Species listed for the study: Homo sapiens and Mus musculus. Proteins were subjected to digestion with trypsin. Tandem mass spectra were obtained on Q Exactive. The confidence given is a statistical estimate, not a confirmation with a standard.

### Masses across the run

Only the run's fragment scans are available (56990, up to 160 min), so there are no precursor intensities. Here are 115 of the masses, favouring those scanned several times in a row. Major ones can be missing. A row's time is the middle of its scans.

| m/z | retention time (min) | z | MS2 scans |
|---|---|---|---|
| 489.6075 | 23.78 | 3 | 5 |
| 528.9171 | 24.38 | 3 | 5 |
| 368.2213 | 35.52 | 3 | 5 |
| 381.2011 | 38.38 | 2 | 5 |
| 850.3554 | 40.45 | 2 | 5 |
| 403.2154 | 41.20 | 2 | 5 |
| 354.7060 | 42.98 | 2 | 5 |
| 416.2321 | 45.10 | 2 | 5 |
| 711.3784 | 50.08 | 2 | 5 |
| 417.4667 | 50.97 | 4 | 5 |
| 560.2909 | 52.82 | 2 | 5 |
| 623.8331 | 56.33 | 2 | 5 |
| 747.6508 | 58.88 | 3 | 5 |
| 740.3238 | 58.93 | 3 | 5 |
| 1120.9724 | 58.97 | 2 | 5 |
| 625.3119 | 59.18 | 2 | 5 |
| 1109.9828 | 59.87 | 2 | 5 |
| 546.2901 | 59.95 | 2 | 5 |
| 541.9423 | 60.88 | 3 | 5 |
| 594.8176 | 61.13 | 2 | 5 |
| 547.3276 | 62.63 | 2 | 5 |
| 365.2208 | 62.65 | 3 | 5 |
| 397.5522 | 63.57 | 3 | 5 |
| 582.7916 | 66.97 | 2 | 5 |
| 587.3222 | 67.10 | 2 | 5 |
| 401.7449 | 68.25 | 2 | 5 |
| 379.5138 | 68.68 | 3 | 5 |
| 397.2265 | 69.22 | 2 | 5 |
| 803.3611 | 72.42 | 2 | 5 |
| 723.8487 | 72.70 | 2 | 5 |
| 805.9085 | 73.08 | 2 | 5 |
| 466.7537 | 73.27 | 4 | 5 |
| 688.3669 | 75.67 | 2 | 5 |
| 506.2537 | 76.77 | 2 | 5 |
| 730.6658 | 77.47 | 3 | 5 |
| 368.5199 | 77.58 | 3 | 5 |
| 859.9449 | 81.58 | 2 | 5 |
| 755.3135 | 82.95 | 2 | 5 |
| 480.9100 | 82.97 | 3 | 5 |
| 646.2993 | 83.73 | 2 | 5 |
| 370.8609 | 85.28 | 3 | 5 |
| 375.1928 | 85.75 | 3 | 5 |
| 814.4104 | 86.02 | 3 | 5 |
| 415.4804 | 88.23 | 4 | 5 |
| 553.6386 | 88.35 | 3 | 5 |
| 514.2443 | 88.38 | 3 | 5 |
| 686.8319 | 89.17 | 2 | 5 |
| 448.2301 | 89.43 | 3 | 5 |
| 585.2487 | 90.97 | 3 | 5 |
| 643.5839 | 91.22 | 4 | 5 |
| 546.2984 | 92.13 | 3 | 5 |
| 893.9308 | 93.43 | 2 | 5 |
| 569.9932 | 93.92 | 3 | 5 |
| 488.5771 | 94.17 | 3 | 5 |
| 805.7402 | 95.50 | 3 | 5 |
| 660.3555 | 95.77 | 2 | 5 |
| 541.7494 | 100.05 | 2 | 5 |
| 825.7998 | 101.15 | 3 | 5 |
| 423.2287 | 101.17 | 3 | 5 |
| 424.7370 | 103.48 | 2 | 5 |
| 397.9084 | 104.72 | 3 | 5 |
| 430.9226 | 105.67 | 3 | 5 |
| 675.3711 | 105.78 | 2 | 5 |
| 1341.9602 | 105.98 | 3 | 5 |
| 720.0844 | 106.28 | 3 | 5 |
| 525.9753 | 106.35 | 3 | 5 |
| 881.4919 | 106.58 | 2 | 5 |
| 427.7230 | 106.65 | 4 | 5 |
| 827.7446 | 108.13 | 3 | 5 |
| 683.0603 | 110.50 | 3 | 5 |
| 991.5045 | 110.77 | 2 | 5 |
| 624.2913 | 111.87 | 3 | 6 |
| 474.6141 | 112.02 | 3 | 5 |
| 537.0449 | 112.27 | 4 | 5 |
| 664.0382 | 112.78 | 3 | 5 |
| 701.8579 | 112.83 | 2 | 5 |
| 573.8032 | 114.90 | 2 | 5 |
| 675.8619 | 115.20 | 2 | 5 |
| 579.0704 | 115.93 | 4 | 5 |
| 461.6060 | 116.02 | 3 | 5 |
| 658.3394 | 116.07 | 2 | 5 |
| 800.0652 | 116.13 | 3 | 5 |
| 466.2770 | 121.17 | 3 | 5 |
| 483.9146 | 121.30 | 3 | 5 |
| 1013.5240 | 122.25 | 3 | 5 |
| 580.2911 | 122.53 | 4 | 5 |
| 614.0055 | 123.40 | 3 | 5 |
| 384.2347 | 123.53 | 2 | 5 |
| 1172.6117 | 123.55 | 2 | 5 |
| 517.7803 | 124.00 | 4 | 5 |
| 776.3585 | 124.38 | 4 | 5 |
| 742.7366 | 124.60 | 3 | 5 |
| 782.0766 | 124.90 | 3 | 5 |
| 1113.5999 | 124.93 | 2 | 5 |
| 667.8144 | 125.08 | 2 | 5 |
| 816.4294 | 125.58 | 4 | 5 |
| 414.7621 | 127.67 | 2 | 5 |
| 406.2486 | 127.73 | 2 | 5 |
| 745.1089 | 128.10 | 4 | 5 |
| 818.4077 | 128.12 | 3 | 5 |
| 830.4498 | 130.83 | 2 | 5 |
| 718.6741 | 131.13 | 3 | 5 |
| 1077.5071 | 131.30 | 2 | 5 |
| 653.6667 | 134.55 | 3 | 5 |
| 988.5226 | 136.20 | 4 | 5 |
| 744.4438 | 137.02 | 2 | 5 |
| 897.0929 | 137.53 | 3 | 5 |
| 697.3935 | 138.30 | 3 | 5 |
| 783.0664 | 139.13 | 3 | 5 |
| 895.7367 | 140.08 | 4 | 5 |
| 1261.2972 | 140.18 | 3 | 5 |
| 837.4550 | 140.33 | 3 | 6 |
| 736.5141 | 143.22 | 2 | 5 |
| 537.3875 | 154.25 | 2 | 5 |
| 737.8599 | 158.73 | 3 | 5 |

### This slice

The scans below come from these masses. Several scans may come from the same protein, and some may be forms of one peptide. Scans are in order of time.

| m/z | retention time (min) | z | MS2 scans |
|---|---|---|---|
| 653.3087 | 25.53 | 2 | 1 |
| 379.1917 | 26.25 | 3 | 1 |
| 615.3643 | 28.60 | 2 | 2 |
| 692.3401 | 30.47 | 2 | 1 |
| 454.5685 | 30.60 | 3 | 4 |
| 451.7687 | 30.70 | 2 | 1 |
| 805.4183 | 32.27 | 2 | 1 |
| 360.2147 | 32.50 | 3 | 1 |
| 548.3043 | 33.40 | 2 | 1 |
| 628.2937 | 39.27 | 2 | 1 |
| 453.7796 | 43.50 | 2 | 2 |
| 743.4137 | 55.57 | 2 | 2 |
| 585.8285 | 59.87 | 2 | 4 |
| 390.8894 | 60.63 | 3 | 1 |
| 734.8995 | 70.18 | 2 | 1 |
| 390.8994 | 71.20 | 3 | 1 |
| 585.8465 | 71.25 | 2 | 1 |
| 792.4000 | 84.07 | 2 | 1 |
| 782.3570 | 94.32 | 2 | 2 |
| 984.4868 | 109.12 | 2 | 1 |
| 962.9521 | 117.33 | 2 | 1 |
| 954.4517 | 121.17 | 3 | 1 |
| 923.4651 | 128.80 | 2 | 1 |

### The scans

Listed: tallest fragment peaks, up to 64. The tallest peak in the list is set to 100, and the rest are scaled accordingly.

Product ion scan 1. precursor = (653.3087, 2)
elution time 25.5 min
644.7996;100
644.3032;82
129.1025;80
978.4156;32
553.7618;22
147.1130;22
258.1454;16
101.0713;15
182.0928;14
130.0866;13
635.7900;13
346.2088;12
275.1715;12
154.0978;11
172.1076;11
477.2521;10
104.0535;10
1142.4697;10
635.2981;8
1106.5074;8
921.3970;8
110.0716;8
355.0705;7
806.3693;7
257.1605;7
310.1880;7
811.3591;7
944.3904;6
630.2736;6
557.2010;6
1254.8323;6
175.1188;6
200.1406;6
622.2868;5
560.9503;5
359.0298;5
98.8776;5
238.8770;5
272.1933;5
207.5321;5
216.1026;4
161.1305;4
Shortlist: {"QAKGDAEEMAQK": 0.99}
Fragment annotation:
ion	m/z
y(1)	147.11
y(2)	275.17
y(3)	346.21
y(4)	477.25
y(7)	806.37
y(8)	921.40
y(9)	978.42
y(10)	1106.51
y(10) 2+	553.76
y(1)-H2O	129.10
y(1)-NH3	130.09
y(2)-H2O	257.16
y(2)-NH3	258.15
b(2)-H2O	182.09
b(3)-H2O	310.19
b(8)-H2O	811.36
b(11)-NH3	1142.47
a(1)	101.07
a(2)	172.11
precursor-H2O 2+	644.30
precursor-NH3 2+	644.80
internal AK	200.14
imm M	104.05

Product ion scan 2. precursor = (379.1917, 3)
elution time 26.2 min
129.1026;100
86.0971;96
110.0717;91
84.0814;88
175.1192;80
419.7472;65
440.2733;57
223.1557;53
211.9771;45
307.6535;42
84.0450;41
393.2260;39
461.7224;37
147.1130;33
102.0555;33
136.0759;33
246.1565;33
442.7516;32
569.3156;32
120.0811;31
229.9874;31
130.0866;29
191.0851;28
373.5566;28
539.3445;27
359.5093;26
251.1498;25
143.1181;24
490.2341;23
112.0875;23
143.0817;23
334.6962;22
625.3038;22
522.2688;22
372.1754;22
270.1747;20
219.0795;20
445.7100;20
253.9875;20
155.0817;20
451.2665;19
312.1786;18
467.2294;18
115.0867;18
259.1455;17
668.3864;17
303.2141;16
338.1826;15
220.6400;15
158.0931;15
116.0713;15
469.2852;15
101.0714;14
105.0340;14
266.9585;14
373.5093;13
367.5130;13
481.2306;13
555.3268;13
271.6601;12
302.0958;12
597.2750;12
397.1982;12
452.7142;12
Shortlist: {"GRERDEFAR": 0.99}
Fragment annotation:
ion	m/z
y(1)	175.12
y(2)	246.16
y(3)	393.23
y(4)	522.27
y(6) 2+	397.20
y(7) 2+	461.72
b(5) 2+	307.65
b(6) 2+	372.18
b(7) 2+	445.71
b(8) 2+	481.23
y(1)-NH3	158.09
y(7)-H2O 2+	452.71
b(5)-NH3	597.28
imm E-H2O	84.05
imm E	102.06
imm R-NH3	112.09
imm F	120.08

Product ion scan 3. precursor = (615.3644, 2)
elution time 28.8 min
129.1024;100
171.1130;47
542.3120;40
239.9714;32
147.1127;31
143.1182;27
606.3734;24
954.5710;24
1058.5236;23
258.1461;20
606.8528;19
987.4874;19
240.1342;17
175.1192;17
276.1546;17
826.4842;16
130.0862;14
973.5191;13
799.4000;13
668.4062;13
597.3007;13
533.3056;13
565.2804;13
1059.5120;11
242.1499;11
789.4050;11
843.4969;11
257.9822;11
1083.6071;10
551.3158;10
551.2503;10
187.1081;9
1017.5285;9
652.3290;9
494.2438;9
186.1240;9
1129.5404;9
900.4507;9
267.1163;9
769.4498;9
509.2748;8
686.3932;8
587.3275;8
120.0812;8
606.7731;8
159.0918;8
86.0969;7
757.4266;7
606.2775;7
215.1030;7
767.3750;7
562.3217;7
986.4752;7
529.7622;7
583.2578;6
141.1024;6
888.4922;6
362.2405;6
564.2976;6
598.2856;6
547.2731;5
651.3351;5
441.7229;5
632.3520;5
Shortlist: {"RVLLGETGKEK": 0.99}
Fragment annotation:
ion	m/z
y(1)	147.11
y(2)	276.15
y(5)	562.32
b(6)	668.41
b(7)	769.45
b(8)	826.48
b(9)	954.57
b(10)	1083.61
b(10) 2+	542.31
y(1)-H2O	129.10
y(1)-NH3	130.09
y(2)-H2O	258.15
b(10)-H2O 2+	533.31
precursor-NH3 2+	606.85
imm L/I	86.10
Likely co-fragmented peptide: VAASTFSSDSKK, charge 2, m/z 614.32; its peaks: b(2) 171.11, b(3) 242.15, y(3) 362.24, y(5) 564.30, y(9) 986.48

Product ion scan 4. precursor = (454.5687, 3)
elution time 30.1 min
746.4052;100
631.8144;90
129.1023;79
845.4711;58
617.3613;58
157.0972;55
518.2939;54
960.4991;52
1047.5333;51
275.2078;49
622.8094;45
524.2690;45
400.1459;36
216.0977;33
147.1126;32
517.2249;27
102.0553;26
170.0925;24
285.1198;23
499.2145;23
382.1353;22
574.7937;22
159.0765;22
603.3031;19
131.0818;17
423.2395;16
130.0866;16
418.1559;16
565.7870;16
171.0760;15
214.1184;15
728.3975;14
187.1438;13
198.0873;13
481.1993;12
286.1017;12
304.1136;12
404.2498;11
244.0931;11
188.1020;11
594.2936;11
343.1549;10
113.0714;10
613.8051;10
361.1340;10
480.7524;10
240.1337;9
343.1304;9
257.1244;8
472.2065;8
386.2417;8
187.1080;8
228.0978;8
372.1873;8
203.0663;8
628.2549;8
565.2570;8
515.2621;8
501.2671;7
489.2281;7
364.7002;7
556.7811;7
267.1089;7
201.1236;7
Shortlist: {"VGGTSDVEVNEKK": 0.99}
Fragment annotation:
ion	m/z
y(1)	147.11
y(2)	275.21
y(3)	404.25
y(4)	518.29
y(5)	617.36
y(6)	746.41
y(7)	845.47
y(7) 2+	423.24
y(8)	960.50
y(8) 2+	480.75
y(9)	1047.53
y(9) 2+	524.27
y(10) 2+	574.79
y(11) 2+	603.30
y(12) 2+	631.81
b(2)	157.10
b(3)	214.12
b(6)	517.22
y(1)-NH3	130.09
y(3)-H2O	386.24
y(4)-NH3	501.27
y(6)-H2O	728.40
y(6)-H2O 2+	364.70
y(9)-H2O 2+	515.26
y(10)-H2O 2+	565.79
y(11)-H2O 2+	594.29
y(12)-H2O 2+	622.81
b(6)-H2O	499.21
a(2)	129.10
a(6)	489.23
internal GT-CO	131.08
internal GT	159.08
internal GGT-H2O	198.09
internal SD	203.07
internal GGT	216.10
internal NE	244.09
internal TSD-H2O	286.10
internal TSD	304.11
internal GTSD	361.13
internal NEK	372.19
internal EVNE	472.21
imm E	102.06

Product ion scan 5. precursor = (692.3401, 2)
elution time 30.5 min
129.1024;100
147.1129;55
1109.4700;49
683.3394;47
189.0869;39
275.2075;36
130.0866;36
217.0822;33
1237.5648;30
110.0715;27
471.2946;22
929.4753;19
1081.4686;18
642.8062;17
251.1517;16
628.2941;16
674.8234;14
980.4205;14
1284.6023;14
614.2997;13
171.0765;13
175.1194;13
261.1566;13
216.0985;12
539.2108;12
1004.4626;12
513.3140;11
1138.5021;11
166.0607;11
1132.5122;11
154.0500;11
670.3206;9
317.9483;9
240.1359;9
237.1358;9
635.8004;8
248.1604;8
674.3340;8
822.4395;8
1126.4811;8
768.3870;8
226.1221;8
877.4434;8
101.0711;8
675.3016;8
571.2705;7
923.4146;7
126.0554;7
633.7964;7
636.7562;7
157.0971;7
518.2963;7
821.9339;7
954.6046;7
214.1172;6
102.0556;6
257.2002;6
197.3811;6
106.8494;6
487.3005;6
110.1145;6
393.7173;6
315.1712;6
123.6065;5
Compared with scan 4, the neutral mass is about 21.98 Da heavier. Recurring here: scan 4's b(2), b(3), y(1), y(2) and y(4). Shifted by that mass, divided by the ion's charge: that scan's b(6) to 539.21, y(11) 2+ to 614.30, y(12) 2+ to 642.81.
Shortlist: {"VGGTSDVEVNEKK plus a sodium ion in place of a proton (+21.982 Da), site not determined": 0.90}
Fragment annotation:
ion	m/z
y(1)	147.11
y(2)	275.21
y(4)	518.30
y(11) 2+	614.30
y(12)	1284.60
y(12) 2+	642.81
b(2)	157.10
b(3)	214.12
b(4)	315.17
b(6)	539.21
b(10)	980.42
b(11)	1109.47
b(12)	1237.56
y(1)-NH3	130.09
y(12)-H2O 2+	633.80
a(2)	129.10
precursor-H2O 2+	683.34
internal TS-H2O	171.08
internal TS	189.09
internal GGT	216.10
imm E	102.06

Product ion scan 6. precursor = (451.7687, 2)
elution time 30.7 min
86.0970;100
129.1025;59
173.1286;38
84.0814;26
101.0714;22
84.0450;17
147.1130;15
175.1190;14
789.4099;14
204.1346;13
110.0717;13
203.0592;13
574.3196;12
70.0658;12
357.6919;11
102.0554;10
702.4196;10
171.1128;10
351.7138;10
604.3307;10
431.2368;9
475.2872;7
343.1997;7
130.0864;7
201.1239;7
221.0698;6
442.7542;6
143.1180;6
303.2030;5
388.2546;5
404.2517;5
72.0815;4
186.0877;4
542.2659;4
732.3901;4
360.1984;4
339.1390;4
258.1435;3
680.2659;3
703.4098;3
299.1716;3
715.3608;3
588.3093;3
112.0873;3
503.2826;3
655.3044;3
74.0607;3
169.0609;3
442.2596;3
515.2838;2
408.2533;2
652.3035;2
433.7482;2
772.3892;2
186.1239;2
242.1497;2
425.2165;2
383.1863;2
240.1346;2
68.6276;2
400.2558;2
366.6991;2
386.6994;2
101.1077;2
Shortlist: {"SLKADLQK": 0.99}
Fragment annotation:
ion	m/z
y(1)	147.11
y(3)	388.25
y(4)	503.28
y(5)	574.32
y(6)	702.42
y(6) 2+	351.71
y(7) 2+	408.25
b(2)	201.12
b(4)	400.26
b(5)	515.28
b(5) 2+	258.14
y(1)-H2O	129.10
y(1)-NH3	130.09
y(6)-NH3 2+	343.20
a(2)	173.13
imm Q-NH3	84.05
imm K-NH3	84.08
imm L/I	86.10
imm Q	101.07
imm K	101.11
Likely co-fragmented peptide: LGQEATVGK, charge 2, m/z 451.75; its peaks: b(2) 171.11, y(2) 204.13, b(3) 299.17, y(3) 303.20, y(4) 404.25, y(5) 475.29, y(6) 604.33, y(7) 732.39, y(8) 789.41

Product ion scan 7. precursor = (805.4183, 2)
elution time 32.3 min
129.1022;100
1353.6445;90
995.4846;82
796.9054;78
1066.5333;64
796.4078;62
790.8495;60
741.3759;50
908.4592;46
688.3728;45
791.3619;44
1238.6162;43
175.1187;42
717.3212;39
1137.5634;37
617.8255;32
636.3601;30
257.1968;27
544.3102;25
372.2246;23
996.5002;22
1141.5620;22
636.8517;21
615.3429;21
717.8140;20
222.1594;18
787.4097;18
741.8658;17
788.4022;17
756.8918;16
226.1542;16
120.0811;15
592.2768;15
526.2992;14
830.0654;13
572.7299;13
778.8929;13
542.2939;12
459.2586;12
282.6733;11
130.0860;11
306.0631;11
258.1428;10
Shortlist: {"KKDTAASGYGTQNIR": 0.99}
Fragment annotation:
ion	m/z
y(1)	175.12
y(6)	688.37
y(8)	908.46
y(9)	995.48
y(10)	1066.53
y(11)	1137.56
y(12)	1238.62
y(13)	1353.64
y(14) 2+	741.38
b(2)	257.20
b(3)	372.22
b(5)	544.31
b(6)	615.34
b(5)-H2O	526.30
precursor-H2O 2+	796.41
precursor-NH3 2+	796.91

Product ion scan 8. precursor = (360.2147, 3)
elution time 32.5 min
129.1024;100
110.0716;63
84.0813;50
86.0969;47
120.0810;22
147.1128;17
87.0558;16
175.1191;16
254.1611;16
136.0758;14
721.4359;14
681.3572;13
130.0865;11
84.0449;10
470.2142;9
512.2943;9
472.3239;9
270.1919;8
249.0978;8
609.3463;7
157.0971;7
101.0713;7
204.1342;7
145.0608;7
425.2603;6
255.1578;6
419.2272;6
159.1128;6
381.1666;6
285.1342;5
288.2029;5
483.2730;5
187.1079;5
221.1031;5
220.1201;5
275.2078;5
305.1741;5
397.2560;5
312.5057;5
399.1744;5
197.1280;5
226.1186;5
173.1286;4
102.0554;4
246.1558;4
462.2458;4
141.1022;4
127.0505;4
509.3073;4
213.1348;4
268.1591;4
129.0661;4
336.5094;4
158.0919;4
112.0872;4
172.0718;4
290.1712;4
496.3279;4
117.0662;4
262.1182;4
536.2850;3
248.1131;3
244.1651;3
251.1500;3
Shortlist: {"LKGVGDSFKK": 0.99}
Fragment annotation:
ion	m/z
y(1)	147.11
y(2)	275.21
y(4)	509.31
y(4) 2+	255.16
y(6)	681.36
y(8) 2+	419.23
y(9) 2+	483.27
y(1)-H2O	129.10
y(1)-NH3	130.09
y(4)-H2O 2+	246.16
b(3)-H2O 2+	141.10
imm K-NH3	84.08
imm L/I	86.10
imm F	120.08
Likely co-fragmented peptide: HFNAPSHIR, charge 3, m/z 360.19; its peaks: y(1) 175.12, b(2) 285.13, y(2) 288.20, b(3) 399.17, y(3) 425.26, b(4) 470.21, y(4) 512.29, y(5) 609.35

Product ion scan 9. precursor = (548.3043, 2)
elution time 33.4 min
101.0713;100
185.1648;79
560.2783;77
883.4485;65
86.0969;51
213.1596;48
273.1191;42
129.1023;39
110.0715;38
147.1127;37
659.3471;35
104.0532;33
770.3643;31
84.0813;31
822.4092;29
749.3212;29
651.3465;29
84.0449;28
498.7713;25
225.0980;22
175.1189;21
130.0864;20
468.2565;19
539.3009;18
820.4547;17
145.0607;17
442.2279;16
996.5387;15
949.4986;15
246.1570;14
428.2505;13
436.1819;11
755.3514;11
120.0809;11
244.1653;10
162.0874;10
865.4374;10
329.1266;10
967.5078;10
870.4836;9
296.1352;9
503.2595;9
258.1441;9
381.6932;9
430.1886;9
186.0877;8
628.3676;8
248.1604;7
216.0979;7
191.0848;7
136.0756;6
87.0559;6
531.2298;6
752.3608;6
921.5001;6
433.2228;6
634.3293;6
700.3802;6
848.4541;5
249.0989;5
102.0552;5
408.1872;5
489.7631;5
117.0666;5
Compared with scan 3, the neutral mass is about 134.12 Da lighter. Shared peaks include that scan's y(1). Shifted by that mass: that scan's b(9) to 820.45 (b(8) here), b(10) to 949.50 (b(9) here).
Shortlist: {"VLLGETGKEK with a sodium ion in place of a proton (+21.982 Da) (unlocalised)": 0.90}
Fragment annotation:
ion	m/z
y(1)	147.11
y(7)	770.36
y(8)	883.45
y(8) 2+	442.23
y(9)	996.54
y(9) 2+	498.77
b(2)	213.16
b(8)	820.45
b(9)	949.50
y(1)-H2O	129.10
y(1)-NH3	130.09
y(2)-H2O	258.14
y(7)-H2O	752.36
y(8)-H2O	865.44
y(8)-H2O 2+	433.22
y(9)-H2O 2+	489.76
a(2)	185.16
a(9)	921.50
precursor-H2O 2+	539.30
imm E-H2O	84.04
imm K-NH3	84.08
imm L/I	86.10
imm E	102.06

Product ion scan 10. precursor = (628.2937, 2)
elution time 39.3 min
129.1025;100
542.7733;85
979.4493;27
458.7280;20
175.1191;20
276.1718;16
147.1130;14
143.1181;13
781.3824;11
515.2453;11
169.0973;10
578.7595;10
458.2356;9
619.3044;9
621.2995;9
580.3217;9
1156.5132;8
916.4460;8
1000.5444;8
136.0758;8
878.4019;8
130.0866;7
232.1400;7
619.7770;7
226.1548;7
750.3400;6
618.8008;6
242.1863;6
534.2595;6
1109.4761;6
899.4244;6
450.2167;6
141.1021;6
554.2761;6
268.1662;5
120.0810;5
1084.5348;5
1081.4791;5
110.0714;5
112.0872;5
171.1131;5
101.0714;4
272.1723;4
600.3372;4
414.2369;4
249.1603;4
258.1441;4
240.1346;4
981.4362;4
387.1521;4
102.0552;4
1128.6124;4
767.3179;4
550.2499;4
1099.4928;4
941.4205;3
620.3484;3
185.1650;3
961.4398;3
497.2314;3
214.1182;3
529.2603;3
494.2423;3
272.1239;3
Against scan 5, the neutral mass is about 128.09 Da lighter. Shared peaks include scan 5's b(3), b(11) and y(1). Shifted by that mass, divided by the ion's charge: scan 5's y(11) 2+ to 550.25 (y(10) 2+ here), y(12) to 1156.51 (y(11) here), y(12) 2+ to 578.76 (y(11) 2+ here).
Shortlist: {"VGGTSDVEVNEK and a sodium ion in place of a proton (+21.982 Da), position not fixed by the fragments": 0.70, "none of these": 0.30}
Fragment annotation:
ion	m/z
y(1)	147.11
y(8)	941.42
y(10)	1099.49
y(10) 2+	550.25
y(11)	1156.51
y(11) 2+	578.76
b(3)	214.12
b(8)	767.32
b(11)	1109.48
y(1)-NH3	130.09
y(2)-H2O	258.14
y(10)-H2O	1081.48
a(2)	129.10
precursor-NH3 2+	619.78
imm E	102.06

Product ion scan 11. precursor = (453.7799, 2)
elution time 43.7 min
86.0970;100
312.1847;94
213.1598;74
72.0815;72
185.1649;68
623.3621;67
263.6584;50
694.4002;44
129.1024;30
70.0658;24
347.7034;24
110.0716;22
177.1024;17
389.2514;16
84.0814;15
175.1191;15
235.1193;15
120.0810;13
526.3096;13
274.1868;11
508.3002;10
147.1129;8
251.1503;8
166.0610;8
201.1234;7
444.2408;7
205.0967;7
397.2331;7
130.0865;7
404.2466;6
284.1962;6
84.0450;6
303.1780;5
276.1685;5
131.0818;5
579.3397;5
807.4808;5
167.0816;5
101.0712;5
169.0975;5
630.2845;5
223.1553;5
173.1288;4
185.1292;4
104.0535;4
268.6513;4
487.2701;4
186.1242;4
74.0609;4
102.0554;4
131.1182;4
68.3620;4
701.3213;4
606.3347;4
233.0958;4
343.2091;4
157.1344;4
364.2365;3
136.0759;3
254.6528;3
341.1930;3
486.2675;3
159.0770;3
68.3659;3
Shortlist: {"VLAPHLTR": 0.99}
Fragment annotation:
ion	m/z
y(1)	175.12
y(2)	276.17
y(3)	389.25
y(4)	526.31
y(4) 2+	263.66
y(5)	623.36
y(5) 2+	312.18
y(6)	694.40
y(6) 2+	347.70
y(7)	807.48
y(7) 2+	404.25
b(2)	213.16
b(3)	284.20
y(4)-H2O	508.30
y(4)-H2O 2+	254.65
y(5)-NH3	606.33
y(5)-H2O 2+	303.18
a(2)	185.16
internal LA-CO	157.13
internal AP	169.10
internal LA	185.13
internal HL-CO	223.16
internal PH	235.12
internal HL	251.15
imm P	70.07
imm V	72.08
imm T	74.06
imm L/I	86.10
imm H	110.07

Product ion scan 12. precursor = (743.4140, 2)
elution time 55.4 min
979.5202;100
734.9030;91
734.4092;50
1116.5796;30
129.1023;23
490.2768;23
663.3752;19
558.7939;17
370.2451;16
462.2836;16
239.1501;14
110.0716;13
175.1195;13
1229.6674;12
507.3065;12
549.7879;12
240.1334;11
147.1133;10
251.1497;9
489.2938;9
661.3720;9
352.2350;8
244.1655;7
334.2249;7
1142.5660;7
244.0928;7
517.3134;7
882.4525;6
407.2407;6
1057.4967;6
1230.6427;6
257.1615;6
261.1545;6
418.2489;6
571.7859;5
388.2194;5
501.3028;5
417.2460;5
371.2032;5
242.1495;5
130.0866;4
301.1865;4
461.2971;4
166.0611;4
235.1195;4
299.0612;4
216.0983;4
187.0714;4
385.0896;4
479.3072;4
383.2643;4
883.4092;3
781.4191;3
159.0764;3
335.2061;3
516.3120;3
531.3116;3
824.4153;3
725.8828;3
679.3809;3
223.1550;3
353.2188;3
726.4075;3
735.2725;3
Shortlist: {"QKIHPTSVISGYR": 0.99}
Fragment annotation:
ion	m/z
y(1)	175.12
y(7)	781.42
y(9)	979.52
y(10)	1116.58
y(10) 2+	558.79
y(11)	1229.67
y(12) 2+	679.38
b(2)	257.16
b(3)	370.25
b(4)	507.31
y(10)-H2O 2+	549.79
b(2)-H2O	239.15
b(2)-NH3	240.13
b(3)-H2O	352.24
b(3)-NH3	353.22
b(4)-H2O	489.29
b(4)-NH3	490.28
a(4)	479.31
precursor-H2O 2+	734.41
precursor-NH3 2+	734.90
internal IH-CO	223.16
internal HP	235.12
internal IH	251.15
imm H	110.07

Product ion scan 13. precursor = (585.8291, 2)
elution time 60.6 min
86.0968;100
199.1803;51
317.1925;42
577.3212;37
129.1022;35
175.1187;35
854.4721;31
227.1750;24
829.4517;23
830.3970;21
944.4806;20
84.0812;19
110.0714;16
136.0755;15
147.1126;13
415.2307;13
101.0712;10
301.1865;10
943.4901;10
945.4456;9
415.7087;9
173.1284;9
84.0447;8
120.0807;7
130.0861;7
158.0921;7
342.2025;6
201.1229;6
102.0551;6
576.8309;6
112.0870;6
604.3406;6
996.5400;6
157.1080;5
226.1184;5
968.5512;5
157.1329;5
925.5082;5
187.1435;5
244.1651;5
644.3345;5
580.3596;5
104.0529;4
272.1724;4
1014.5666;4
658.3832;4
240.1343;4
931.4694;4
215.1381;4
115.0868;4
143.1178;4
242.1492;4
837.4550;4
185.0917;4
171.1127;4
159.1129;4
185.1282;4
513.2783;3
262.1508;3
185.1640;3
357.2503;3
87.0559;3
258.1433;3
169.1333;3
Shortlist: {"RVQELLDAAR": 0.85, "none of these": 0.15}
Fragment annotation:
ion	m/z
y(1)	175.12
y(3)	317.19
y(6)	658.38
b(4)	513.28
b(7)	854.47
b(8)	925.51
b(9)	996.54
y(1)-H2O	157.11
y(1)-NH3	158.09
a(9)	968.55
precursor-H2O 2+	576.83
precursor-NH3 2+	577.32
internal LLD	342.20
imm E-H2O	84.04
imm L/I	86.10
imm Q	101.07
imm E	102.06
imm R-NH3	112.09

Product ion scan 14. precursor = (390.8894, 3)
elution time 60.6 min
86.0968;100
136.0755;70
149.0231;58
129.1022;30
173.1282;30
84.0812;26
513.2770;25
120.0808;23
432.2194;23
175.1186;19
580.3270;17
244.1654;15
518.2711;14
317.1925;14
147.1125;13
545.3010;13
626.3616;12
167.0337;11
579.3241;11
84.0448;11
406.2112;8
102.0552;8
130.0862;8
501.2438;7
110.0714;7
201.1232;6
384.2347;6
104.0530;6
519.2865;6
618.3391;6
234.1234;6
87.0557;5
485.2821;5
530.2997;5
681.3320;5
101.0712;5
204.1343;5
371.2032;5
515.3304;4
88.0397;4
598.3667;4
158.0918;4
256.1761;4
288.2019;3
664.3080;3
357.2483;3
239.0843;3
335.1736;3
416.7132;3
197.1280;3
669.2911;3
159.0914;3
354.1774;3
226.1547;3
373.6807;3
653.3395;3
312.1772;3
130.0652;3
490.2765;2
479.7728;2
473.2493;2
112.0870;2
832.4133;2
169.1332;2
The same neutral mass as scan 13, in a different charge state and at about the same time. Recurring here: scan 13's b(4), y(1) and y(3).
Shortlist: {"RVQELLDAAR": 0.99}
Fragment annotation:
ion	m/z
y(1)	175.12
y(3)	317.19
y(4)	432.22
y(5)	545.30
b(2)	256.18
b(3)	384.23
b(4)	513.28
b(5)	626.36
y(1)-NH3	158.09
b(2)-NH3 2+	120.08
a(4)	485.28
a(5)	598.37
imm E-H2O	84.04
imm L/I	86.10
imm D	88.04
imm Q	101.07
imm E	102.06
imm R-NH3	112.09

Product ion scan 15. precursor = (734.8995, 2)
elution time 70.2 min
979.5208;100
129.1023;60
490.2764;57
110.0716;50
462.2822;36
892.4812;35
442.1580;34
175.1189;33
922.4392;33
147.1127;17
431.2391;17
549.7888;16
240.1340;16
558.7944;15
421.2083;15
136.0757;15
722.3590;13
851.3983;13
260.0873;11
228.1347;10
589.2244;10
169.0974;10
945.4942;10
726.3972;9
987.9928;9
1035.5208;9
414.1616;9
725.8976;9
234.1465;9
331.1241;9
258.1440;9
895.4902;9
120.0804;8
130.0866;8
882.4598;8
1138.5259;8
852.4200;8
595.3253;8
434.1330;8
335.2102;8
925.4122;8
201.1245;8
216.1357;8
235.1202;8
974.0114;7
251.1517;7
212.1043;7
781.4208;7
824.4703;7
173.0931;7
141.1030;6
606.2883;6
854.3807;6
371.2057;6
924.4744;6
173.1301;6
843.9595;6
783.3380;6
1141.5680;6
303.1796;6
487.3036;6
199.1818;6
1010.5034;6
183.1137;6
Relative to scan 12, the neutral mass is about 17.03 Da lighter. The peaks in common include scan 12's y(1), y(7), y(9) and y(10) 2+. Moved by the same mass: scan 12's b(2) to 240.13, b(4) to 490.28.
Shortlist: {"(-17.03)-QKIHPTSVISGYR": 0.99}
Fragment annotation:
ion	m/z
y(1)	175.12
y(5)	595.33
y(7)	781.42
y(8)	882.46
y(9)	979.52
y(10) 2+	558.79
b(2)	240.13
b(4)	490.28
y(10)-H2O 2+	549.79
b(3)-H2O	335.21
a(4)	462.28
precursor-H2O 2+	725.90
internal ISG	258.14
internal ISGY	421.21
imm H	110.07
imm Y	136.08
precursor-H2O 2+ iso1	726.40

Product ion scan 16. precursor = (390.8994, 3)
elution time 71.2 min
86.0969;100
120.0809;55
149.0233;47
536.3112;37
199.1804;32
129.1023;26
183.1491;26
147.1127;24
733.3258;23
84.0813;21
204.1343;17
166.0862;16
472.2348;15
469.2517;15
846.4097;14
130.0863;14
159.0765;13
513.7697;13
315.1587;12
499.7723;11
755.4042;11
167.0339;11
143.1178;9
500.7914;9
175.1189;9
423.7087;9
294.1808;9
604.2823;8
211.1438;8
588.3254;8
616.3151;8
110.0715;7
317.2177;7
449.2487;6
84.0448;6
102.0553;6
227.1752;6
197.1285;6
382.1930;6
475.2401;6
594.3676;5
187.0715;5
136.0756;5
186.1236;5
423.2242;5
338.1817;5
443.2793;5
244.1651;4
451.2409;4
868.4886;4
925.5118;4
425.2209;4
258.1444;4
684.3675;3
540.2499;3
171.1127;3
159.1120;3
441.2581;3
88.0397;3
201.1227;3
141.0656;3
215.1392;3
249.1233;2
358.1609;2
Shortlist: {"VADRLGLELGK": 0.99}
Fragment annotation:
ion	m/z
y(1)	147.11
y(2)	204.13
y(3)	317.22
y(3) 2+	159.11
y(8) 2+	443.28
y(9) 2+	500.79
y(10) 2+	536.31
b(2)	171.11
y(1)-H2O	129.10
y(1)-NH3	130.09
y(2)-H2O	186.12
a(2)	143.12
a(3)	258.14
imm E-H2O	84.04
imm K-NH3	84.08
imm L/I	86.10
imm D	88.04
imm E	102.06

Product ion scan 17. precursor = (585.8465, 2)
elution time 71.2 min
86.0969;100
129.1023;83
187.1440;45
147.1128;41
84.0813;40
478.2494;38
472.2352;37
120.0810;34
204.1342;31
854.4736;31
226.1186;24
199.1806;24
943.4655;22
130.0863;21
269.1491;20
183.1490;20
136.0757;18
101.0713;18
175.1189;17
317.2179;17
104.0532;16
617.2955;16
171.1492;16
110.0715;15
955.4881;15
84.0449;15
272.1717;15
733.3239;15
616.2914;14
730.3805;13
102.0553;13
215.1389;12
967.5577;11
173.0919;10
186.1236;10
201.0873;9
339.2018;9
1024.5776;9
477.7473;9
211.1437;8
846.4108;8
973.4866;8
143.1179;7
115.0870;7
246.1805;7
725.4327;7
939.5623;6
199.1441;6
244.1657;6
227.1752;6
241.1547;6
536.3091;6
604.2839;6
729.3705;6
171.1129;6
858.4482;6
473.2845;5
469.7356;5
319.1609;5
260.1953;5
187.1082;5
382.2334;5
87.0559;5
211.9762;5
The same neutral mass as scan 16, at another charge and at about the same time. Recurring here: that scan's b(2), y(1), y(2), y(3) and y(10) 2+.
Shortlist: {"VADRLGLELGK": 0.99}
Fragment annotation:
ion	m/z
y(1)	147.11
y(2)	204.13
y(3)	317.22
y(10) 2+	536.31
b(2)	171.11
b(7)	725.43
b(8)	854.47
b(9)	967.56
b(10)	1024.58
y(1)-H2O	129.10
y(1)-NH3	130.09
y(2)-H2O	186.12
y(2)-NH3	187.11
a(2)	143.12
a(9)	939.56
imm E-H2O	84.04
imm K-NH3	84.08
imm L/I	86.10
imm E	102.06

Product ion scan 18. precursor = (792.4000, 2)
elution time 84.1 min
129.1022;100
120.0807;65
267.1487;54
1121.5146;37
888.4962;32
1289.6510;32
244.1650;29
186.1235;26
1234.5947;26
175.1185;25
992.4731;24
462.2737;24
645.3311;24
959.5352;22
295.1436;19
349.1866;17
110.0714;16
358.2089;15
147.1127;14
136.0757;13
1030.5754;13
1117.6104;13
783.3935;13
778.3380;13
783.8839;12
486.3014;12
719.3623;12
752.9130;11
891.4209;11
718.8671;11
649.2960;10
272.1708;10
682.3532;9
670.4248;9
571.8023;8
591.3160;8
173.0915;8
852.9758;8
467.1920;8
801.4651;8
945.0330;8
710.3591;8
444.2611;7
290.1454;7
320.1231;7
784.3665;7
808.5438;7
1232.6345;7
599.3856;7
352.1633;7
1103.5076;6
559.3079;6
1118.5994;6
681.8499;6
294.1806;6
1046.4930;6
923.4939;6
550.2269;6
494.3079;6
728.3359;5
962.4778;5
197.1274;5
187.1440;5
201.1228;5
Shortlist: {"FFGDSAASMAIKNPK": 0.99}
Fragment annotation:
ion	m/z
y(1)	147.11
y(2)	244.17
y(3)	358.21
y(4)	486.30
y(5)	599.39
y(6)	670.42
y(7)	801.47
y(8)	888.50
y(9)	959.54
y(10)	1030.58
y(11)	1117.61
y(11) 2+	559.31
y(12)	1232.63
y(13)	1289.65
y(13) 2+	645.33
y(14) 2+	718.87
b(2)	295.14
b(3)	352.16
b(4)	467.19
y(1)-H2O	129.10
y(14)-NH3 2+	710.36
a(2)	267.15
precursor-H2O 2+	783.39
precursor-NH3 2+	783.88
internal FGD	320.12
internal MAIK	444.26
imm F	120.08
y(14) 2+ iso1	719.36

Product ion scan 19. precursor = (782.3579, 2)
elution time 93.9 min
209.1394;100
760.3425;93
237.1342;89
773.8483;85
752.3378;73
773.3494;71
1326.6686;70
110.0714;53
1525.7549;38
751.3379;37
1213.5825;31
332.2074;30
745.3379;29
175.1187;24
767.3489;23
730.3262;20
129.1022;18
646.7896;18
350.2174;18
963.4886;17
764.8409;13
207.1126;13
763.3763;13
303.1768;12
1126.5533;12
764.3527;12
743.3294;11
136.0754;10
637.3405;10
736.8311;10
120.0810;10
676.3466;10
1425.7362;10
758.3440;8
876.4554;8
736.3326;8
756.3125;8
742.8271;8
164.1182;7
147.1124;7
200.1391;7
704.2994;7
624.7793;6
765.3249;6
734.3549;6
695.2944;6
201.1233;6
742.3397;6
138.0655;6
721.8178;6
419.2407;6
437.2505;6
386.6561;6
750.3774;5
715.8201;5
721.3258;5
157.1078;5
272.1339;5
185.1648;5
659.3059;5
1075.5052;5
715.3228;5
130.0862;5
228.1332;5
Shortlist: unassigned

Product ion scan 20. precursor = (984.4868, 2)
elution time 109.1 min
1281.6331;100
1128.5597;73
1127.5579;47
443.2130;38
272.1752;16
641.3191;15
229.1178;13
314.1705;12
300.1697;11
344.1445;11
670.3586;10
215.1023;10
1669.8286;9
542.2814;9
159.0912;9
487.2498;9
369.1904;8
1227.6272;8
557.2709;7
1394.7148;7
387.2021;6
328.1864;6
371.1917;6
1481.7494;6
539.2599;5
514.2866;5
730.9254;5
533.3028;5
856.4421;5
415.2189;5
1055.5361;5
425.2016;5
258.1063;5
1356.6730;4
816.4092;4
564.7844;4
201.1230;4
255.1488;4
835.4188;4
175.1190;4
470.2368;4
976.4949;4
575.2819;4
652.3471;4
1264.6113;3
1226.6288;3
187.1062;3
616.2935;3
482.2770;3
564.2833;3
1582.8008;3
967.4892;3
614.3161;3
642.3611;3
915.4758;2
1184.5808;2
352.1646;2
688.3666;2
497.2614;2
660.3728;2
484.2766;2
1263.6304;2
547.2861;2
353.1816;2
Shortlist: no peptide assigned
A peptide near this m/z would explain some peaks: WLSTSIPEAQWHSSLAR, charge 2, m/z 985.00; its peaks: y(1) 175.12, b(2) 300.17, b(3) 387.20, y(5) 533.30, b(5) 575.28, y(6) 670.36, b(6) 688.37, y(7) 856.44, y(9) 1055.54, y(10) 1184.58, y(11) 1281.63, y(12) 1394.71, y(13) 1481.75, y(14) 1582.80, y(15) 1669.83

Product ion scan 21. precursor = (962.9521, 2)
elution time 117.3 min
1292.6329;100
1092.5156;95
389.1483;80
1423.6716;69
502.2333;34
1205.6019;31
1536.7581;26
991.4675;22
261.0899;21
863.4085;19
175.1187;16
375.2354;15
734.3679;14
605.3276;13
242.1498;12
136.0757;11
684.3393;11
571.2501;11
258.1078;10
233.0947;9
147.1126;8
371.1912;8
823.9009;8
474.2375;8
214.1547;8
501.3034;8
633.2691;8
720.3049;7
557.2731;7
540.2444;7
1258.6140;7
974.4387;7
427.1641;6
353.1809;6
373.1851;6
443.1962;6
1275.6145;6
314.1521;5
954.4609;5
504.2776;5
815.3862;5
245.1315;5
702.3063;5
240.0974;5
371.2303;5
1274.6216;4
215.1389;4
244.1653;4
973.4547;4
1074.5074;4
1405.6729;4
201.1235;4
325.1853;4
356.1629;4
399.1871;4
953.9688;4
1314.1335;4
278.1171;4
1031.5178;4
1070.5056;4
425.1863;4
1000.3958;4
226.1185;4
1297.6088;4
Shortlist: {"MEQLMSITQEETESLR": 0.99}
Fragment annotation:
ion	m/z
y(1)	175.12
y(3)	375.24
y(4)	504.28
y(5)	605.33
y(6)	734.37
y(7)	863.41
y(8)	991.47
y(9)	1092.52
y(10)	1205.60
y(11)	1292.63
y(12)	1423.67
y(13)	1536.76
b(2)	261.09
b(3)	389.15
b(4)	502.23
b(5)	633.27
b(6)	720.30
y(8)-H2O	973.45
y(8)-NH3	974.44
y(9)-H2O	1074.51
y(11)-H2O	1274.62
y(11)-NH3	1275.61
y(12)-H2O	1405.67
y(14)-H2O 2+	823.90
b(7)-H2O	815.39
a(2)	233.09
a(4)	474.24
internal SI	201.12
internal QL-CO	214.15
internal IT	215.14
internal EQ-H2O	240.10
internal QL	242.15
internal LM	245.13
internal EQ	258.11
internal EQL-H2O	353.18
internal EQL	371.19

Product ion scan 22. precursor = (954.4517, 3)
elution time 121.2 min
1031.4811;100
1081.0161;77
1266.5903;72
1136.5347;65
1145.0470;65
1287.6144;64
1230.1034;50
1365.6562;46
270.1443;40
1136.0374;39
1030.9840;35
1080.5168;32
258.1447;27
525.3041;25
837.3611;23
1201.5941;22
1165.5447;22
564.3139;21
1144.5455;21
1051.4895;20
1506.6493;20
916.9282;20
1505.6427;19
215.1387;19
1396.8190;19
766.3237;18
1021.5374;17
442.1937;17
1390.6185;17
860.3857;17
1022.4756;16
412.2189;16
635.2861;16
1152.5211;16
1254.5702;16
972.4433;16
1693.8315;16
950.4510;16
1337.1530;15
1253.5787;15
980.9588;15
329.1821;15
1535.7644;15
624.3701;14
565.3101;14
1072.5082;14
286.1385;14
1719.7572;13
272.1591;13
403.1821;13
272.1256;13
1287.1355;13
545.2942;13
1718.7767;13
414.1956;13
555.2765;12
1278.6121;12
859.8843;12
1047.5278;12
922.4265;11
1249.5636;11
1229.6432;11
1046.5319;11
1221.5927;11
Shortlist: {"STVDGLQVTQLN(+0.98)VDHTTENEDELFR": 0.80, "none of these": 0.20}
Fragment annotation:
ion	m/z
y(4)	564.31
y(7)	922.43
y(8)	1051.49
y(9)	1152.52
y(10)	1253.58
y(11)	1390.62
y(12)	1505.64
y(14)	1719.76
y(14) 2+	860.39
y(15) 2+	916.93
y(16) 2+	980.96
y(17) 2+	1031.48
y(18) 2+	1081.02
y(19) 2+	1145.05
y(20) 2+	1201.59
y(21) 2+	1230.10
y(22) 2+	1287.61
y(23) 2+	1337.15
b(4)	403.18
y(16)-NH3 2+	972.44
y(17)-H2O 2+	1022.48
y(18)-NH3 2+	1072.51
y(19)-H2O 2+	1136.04
y(19)-NH3 2+	1136.53
y(21)-NH3 2+	1221.59
y(22)-H2O 2+	1278.61
b(3)-H2O	270.14
b(5)-H2O	442.19
b(6)-H2O	555.28
internal VDG	272.13
y(12) iso1	1506.65

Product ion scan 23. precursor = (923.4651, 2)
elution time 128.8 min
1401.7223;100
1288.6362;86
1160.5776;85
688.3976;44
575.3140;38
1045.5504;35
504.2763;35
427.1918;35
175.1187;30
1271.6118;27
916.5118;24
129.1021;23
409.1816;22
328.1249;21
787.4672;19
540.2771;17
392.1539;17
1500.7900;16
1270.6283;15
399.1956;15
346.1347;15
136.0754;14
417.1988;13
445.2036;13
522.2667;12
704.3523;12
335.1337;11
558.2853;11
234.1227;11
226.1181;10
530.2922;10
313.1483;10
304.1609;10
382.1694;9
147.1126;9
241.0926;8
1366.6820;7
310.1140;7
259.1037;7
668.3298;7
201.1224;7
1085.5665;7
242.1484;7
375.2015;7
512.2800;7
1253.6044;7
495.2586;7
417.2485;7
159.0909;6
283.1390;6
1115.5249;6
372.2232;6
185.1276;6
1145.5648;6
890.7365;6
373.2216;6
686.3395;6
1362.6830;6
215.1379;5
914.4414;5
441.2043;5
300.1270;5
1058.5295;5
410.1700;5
Shortlist: {"GGSGSVLQDEEVLASLER": 0.99}
Fragment annotation:
ion	m/z
y(1)	175.12
y(2)	304.16
y(3)	417.25
y(4)	504.28
y(5)	575.31
y(6)	688.40
y(7)	787.47
y(8)	916.51
y(9)	1045.55
y(10)	1160.58
y(11)	1288.64
y(12)	1401.72
y(13)	1500.79
b(4)	259.10
b(5)	346.13
b(6)	445.20
b(7)	558.29
b(8)	686.34
b(13)	1271.61
y(11)-H2O	1270.63
b(4)-H2O	241.09
b(5)-H2O	328.12
b(6)-H2O	427.19
b(7)-H2O	540.28
b(8)-H2O	668.33
b(13)-H2O	1253.60
a(7)	530.29
internal LA	185.13
internal SL	201.12
internal LQ	242.15

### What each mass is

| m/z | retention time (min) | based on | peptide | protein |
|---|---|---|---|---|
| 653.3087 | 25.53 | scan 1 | QAKGDAEEMAQK | EPB41L2 |
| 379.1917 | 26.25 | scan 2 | GRERDEFAR | GPATCH1 |
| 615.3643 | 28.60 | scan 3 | RVLLGETGKEK | RPS11 |
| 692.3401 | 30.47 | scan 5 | VGGTSDVEVNEKK plus a sodium ion in place of a proton (+21.982 Da), site not determined | HSPD1 |
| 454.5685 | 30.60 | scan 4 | VGGTSDVEVNEKK | HSPD1 |
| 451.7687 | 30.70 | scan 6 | SLKADLQK | BCAP31 |
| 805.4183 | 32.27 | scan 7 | KKDTAASGYGTQNIR | NOSIP |
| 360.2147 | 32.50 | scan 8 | LKGVGDSFKK | HYOU1 |
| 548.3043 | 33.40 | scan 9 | VLLGETGKEK with a sodium ion in place of a proton (+21.982 Da) (unlocalised) | RPS11 |
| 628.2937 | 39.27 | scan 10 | VGGTSDVEVNEK with a sodium ion in place of a proton (+21.982 Da); the site is not settled (uncertain) | HSPD1, if the peptide is right |
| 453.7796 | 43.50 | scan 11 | VLAPHLTR | HSPD1 |
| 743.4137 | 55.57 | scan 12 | QKIHPTSVISGYR | TCP1 |
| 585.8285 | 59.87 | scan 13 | RVQELLDAAR | LRSAM1 |
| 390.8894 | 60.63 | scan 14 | RVQELLDAAR | LRSAM1 |
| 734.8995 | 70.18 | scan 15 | (-17.03)-QKIHPTSVISGYR | TCP1 |
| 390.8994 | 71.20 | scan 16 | VADRLGLELGK | PRPS2 |
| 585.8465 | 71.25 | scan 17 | VADRLGLELGK | PRPS2 |
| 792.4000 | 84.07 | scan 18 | FFGDSAASMAIKNPK | HYOU1 |
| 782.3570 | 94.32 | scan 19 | unlabelled | - |
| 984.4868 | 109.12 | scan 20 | unlabelled | - |
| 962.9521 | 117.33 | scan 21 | MEQLMSITQEETESLR | LRSAM1 |
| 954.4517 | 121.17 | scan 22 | STVDGLQVTQLN(+0.98)VDHTTENEDELFR (uncertain) | TAB1, if the peptide is right |
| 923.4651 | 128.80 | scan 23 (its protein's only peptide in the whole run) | GGSGSVLQDEEVLASLER | UBAP1 (rests on one peptide) |

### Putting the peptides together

- Scans 3 and 9: 2 peptides of Small ribosomal subunit protein uS17 (RPS11, P62280). These scans cover residues 22-32 of its 158 residues.
- Scans 4, 5 and 11: 2 peptides of 60 kDa heat shock protein, mitochondrial (HSPD1, P10809). These scans cover residues 17-24 and 406-418 of its 573 residues. Scan 10 may belong here too.
- Scans 8 and 18: 2 peptides of Hypoxia up-regulated protein 1 (HYOU1, Q9Y4L1). These scans cover residues 80-94 and 521-530 of its 999 residues.
- Scans 13, 14 and 21: 2 peptides of E3 ubiquitin-protein ligase LRSAM1 (LRSAM1, Q6UWE0). These scans cover residues 366-381 and 625-634 of its 723 residues.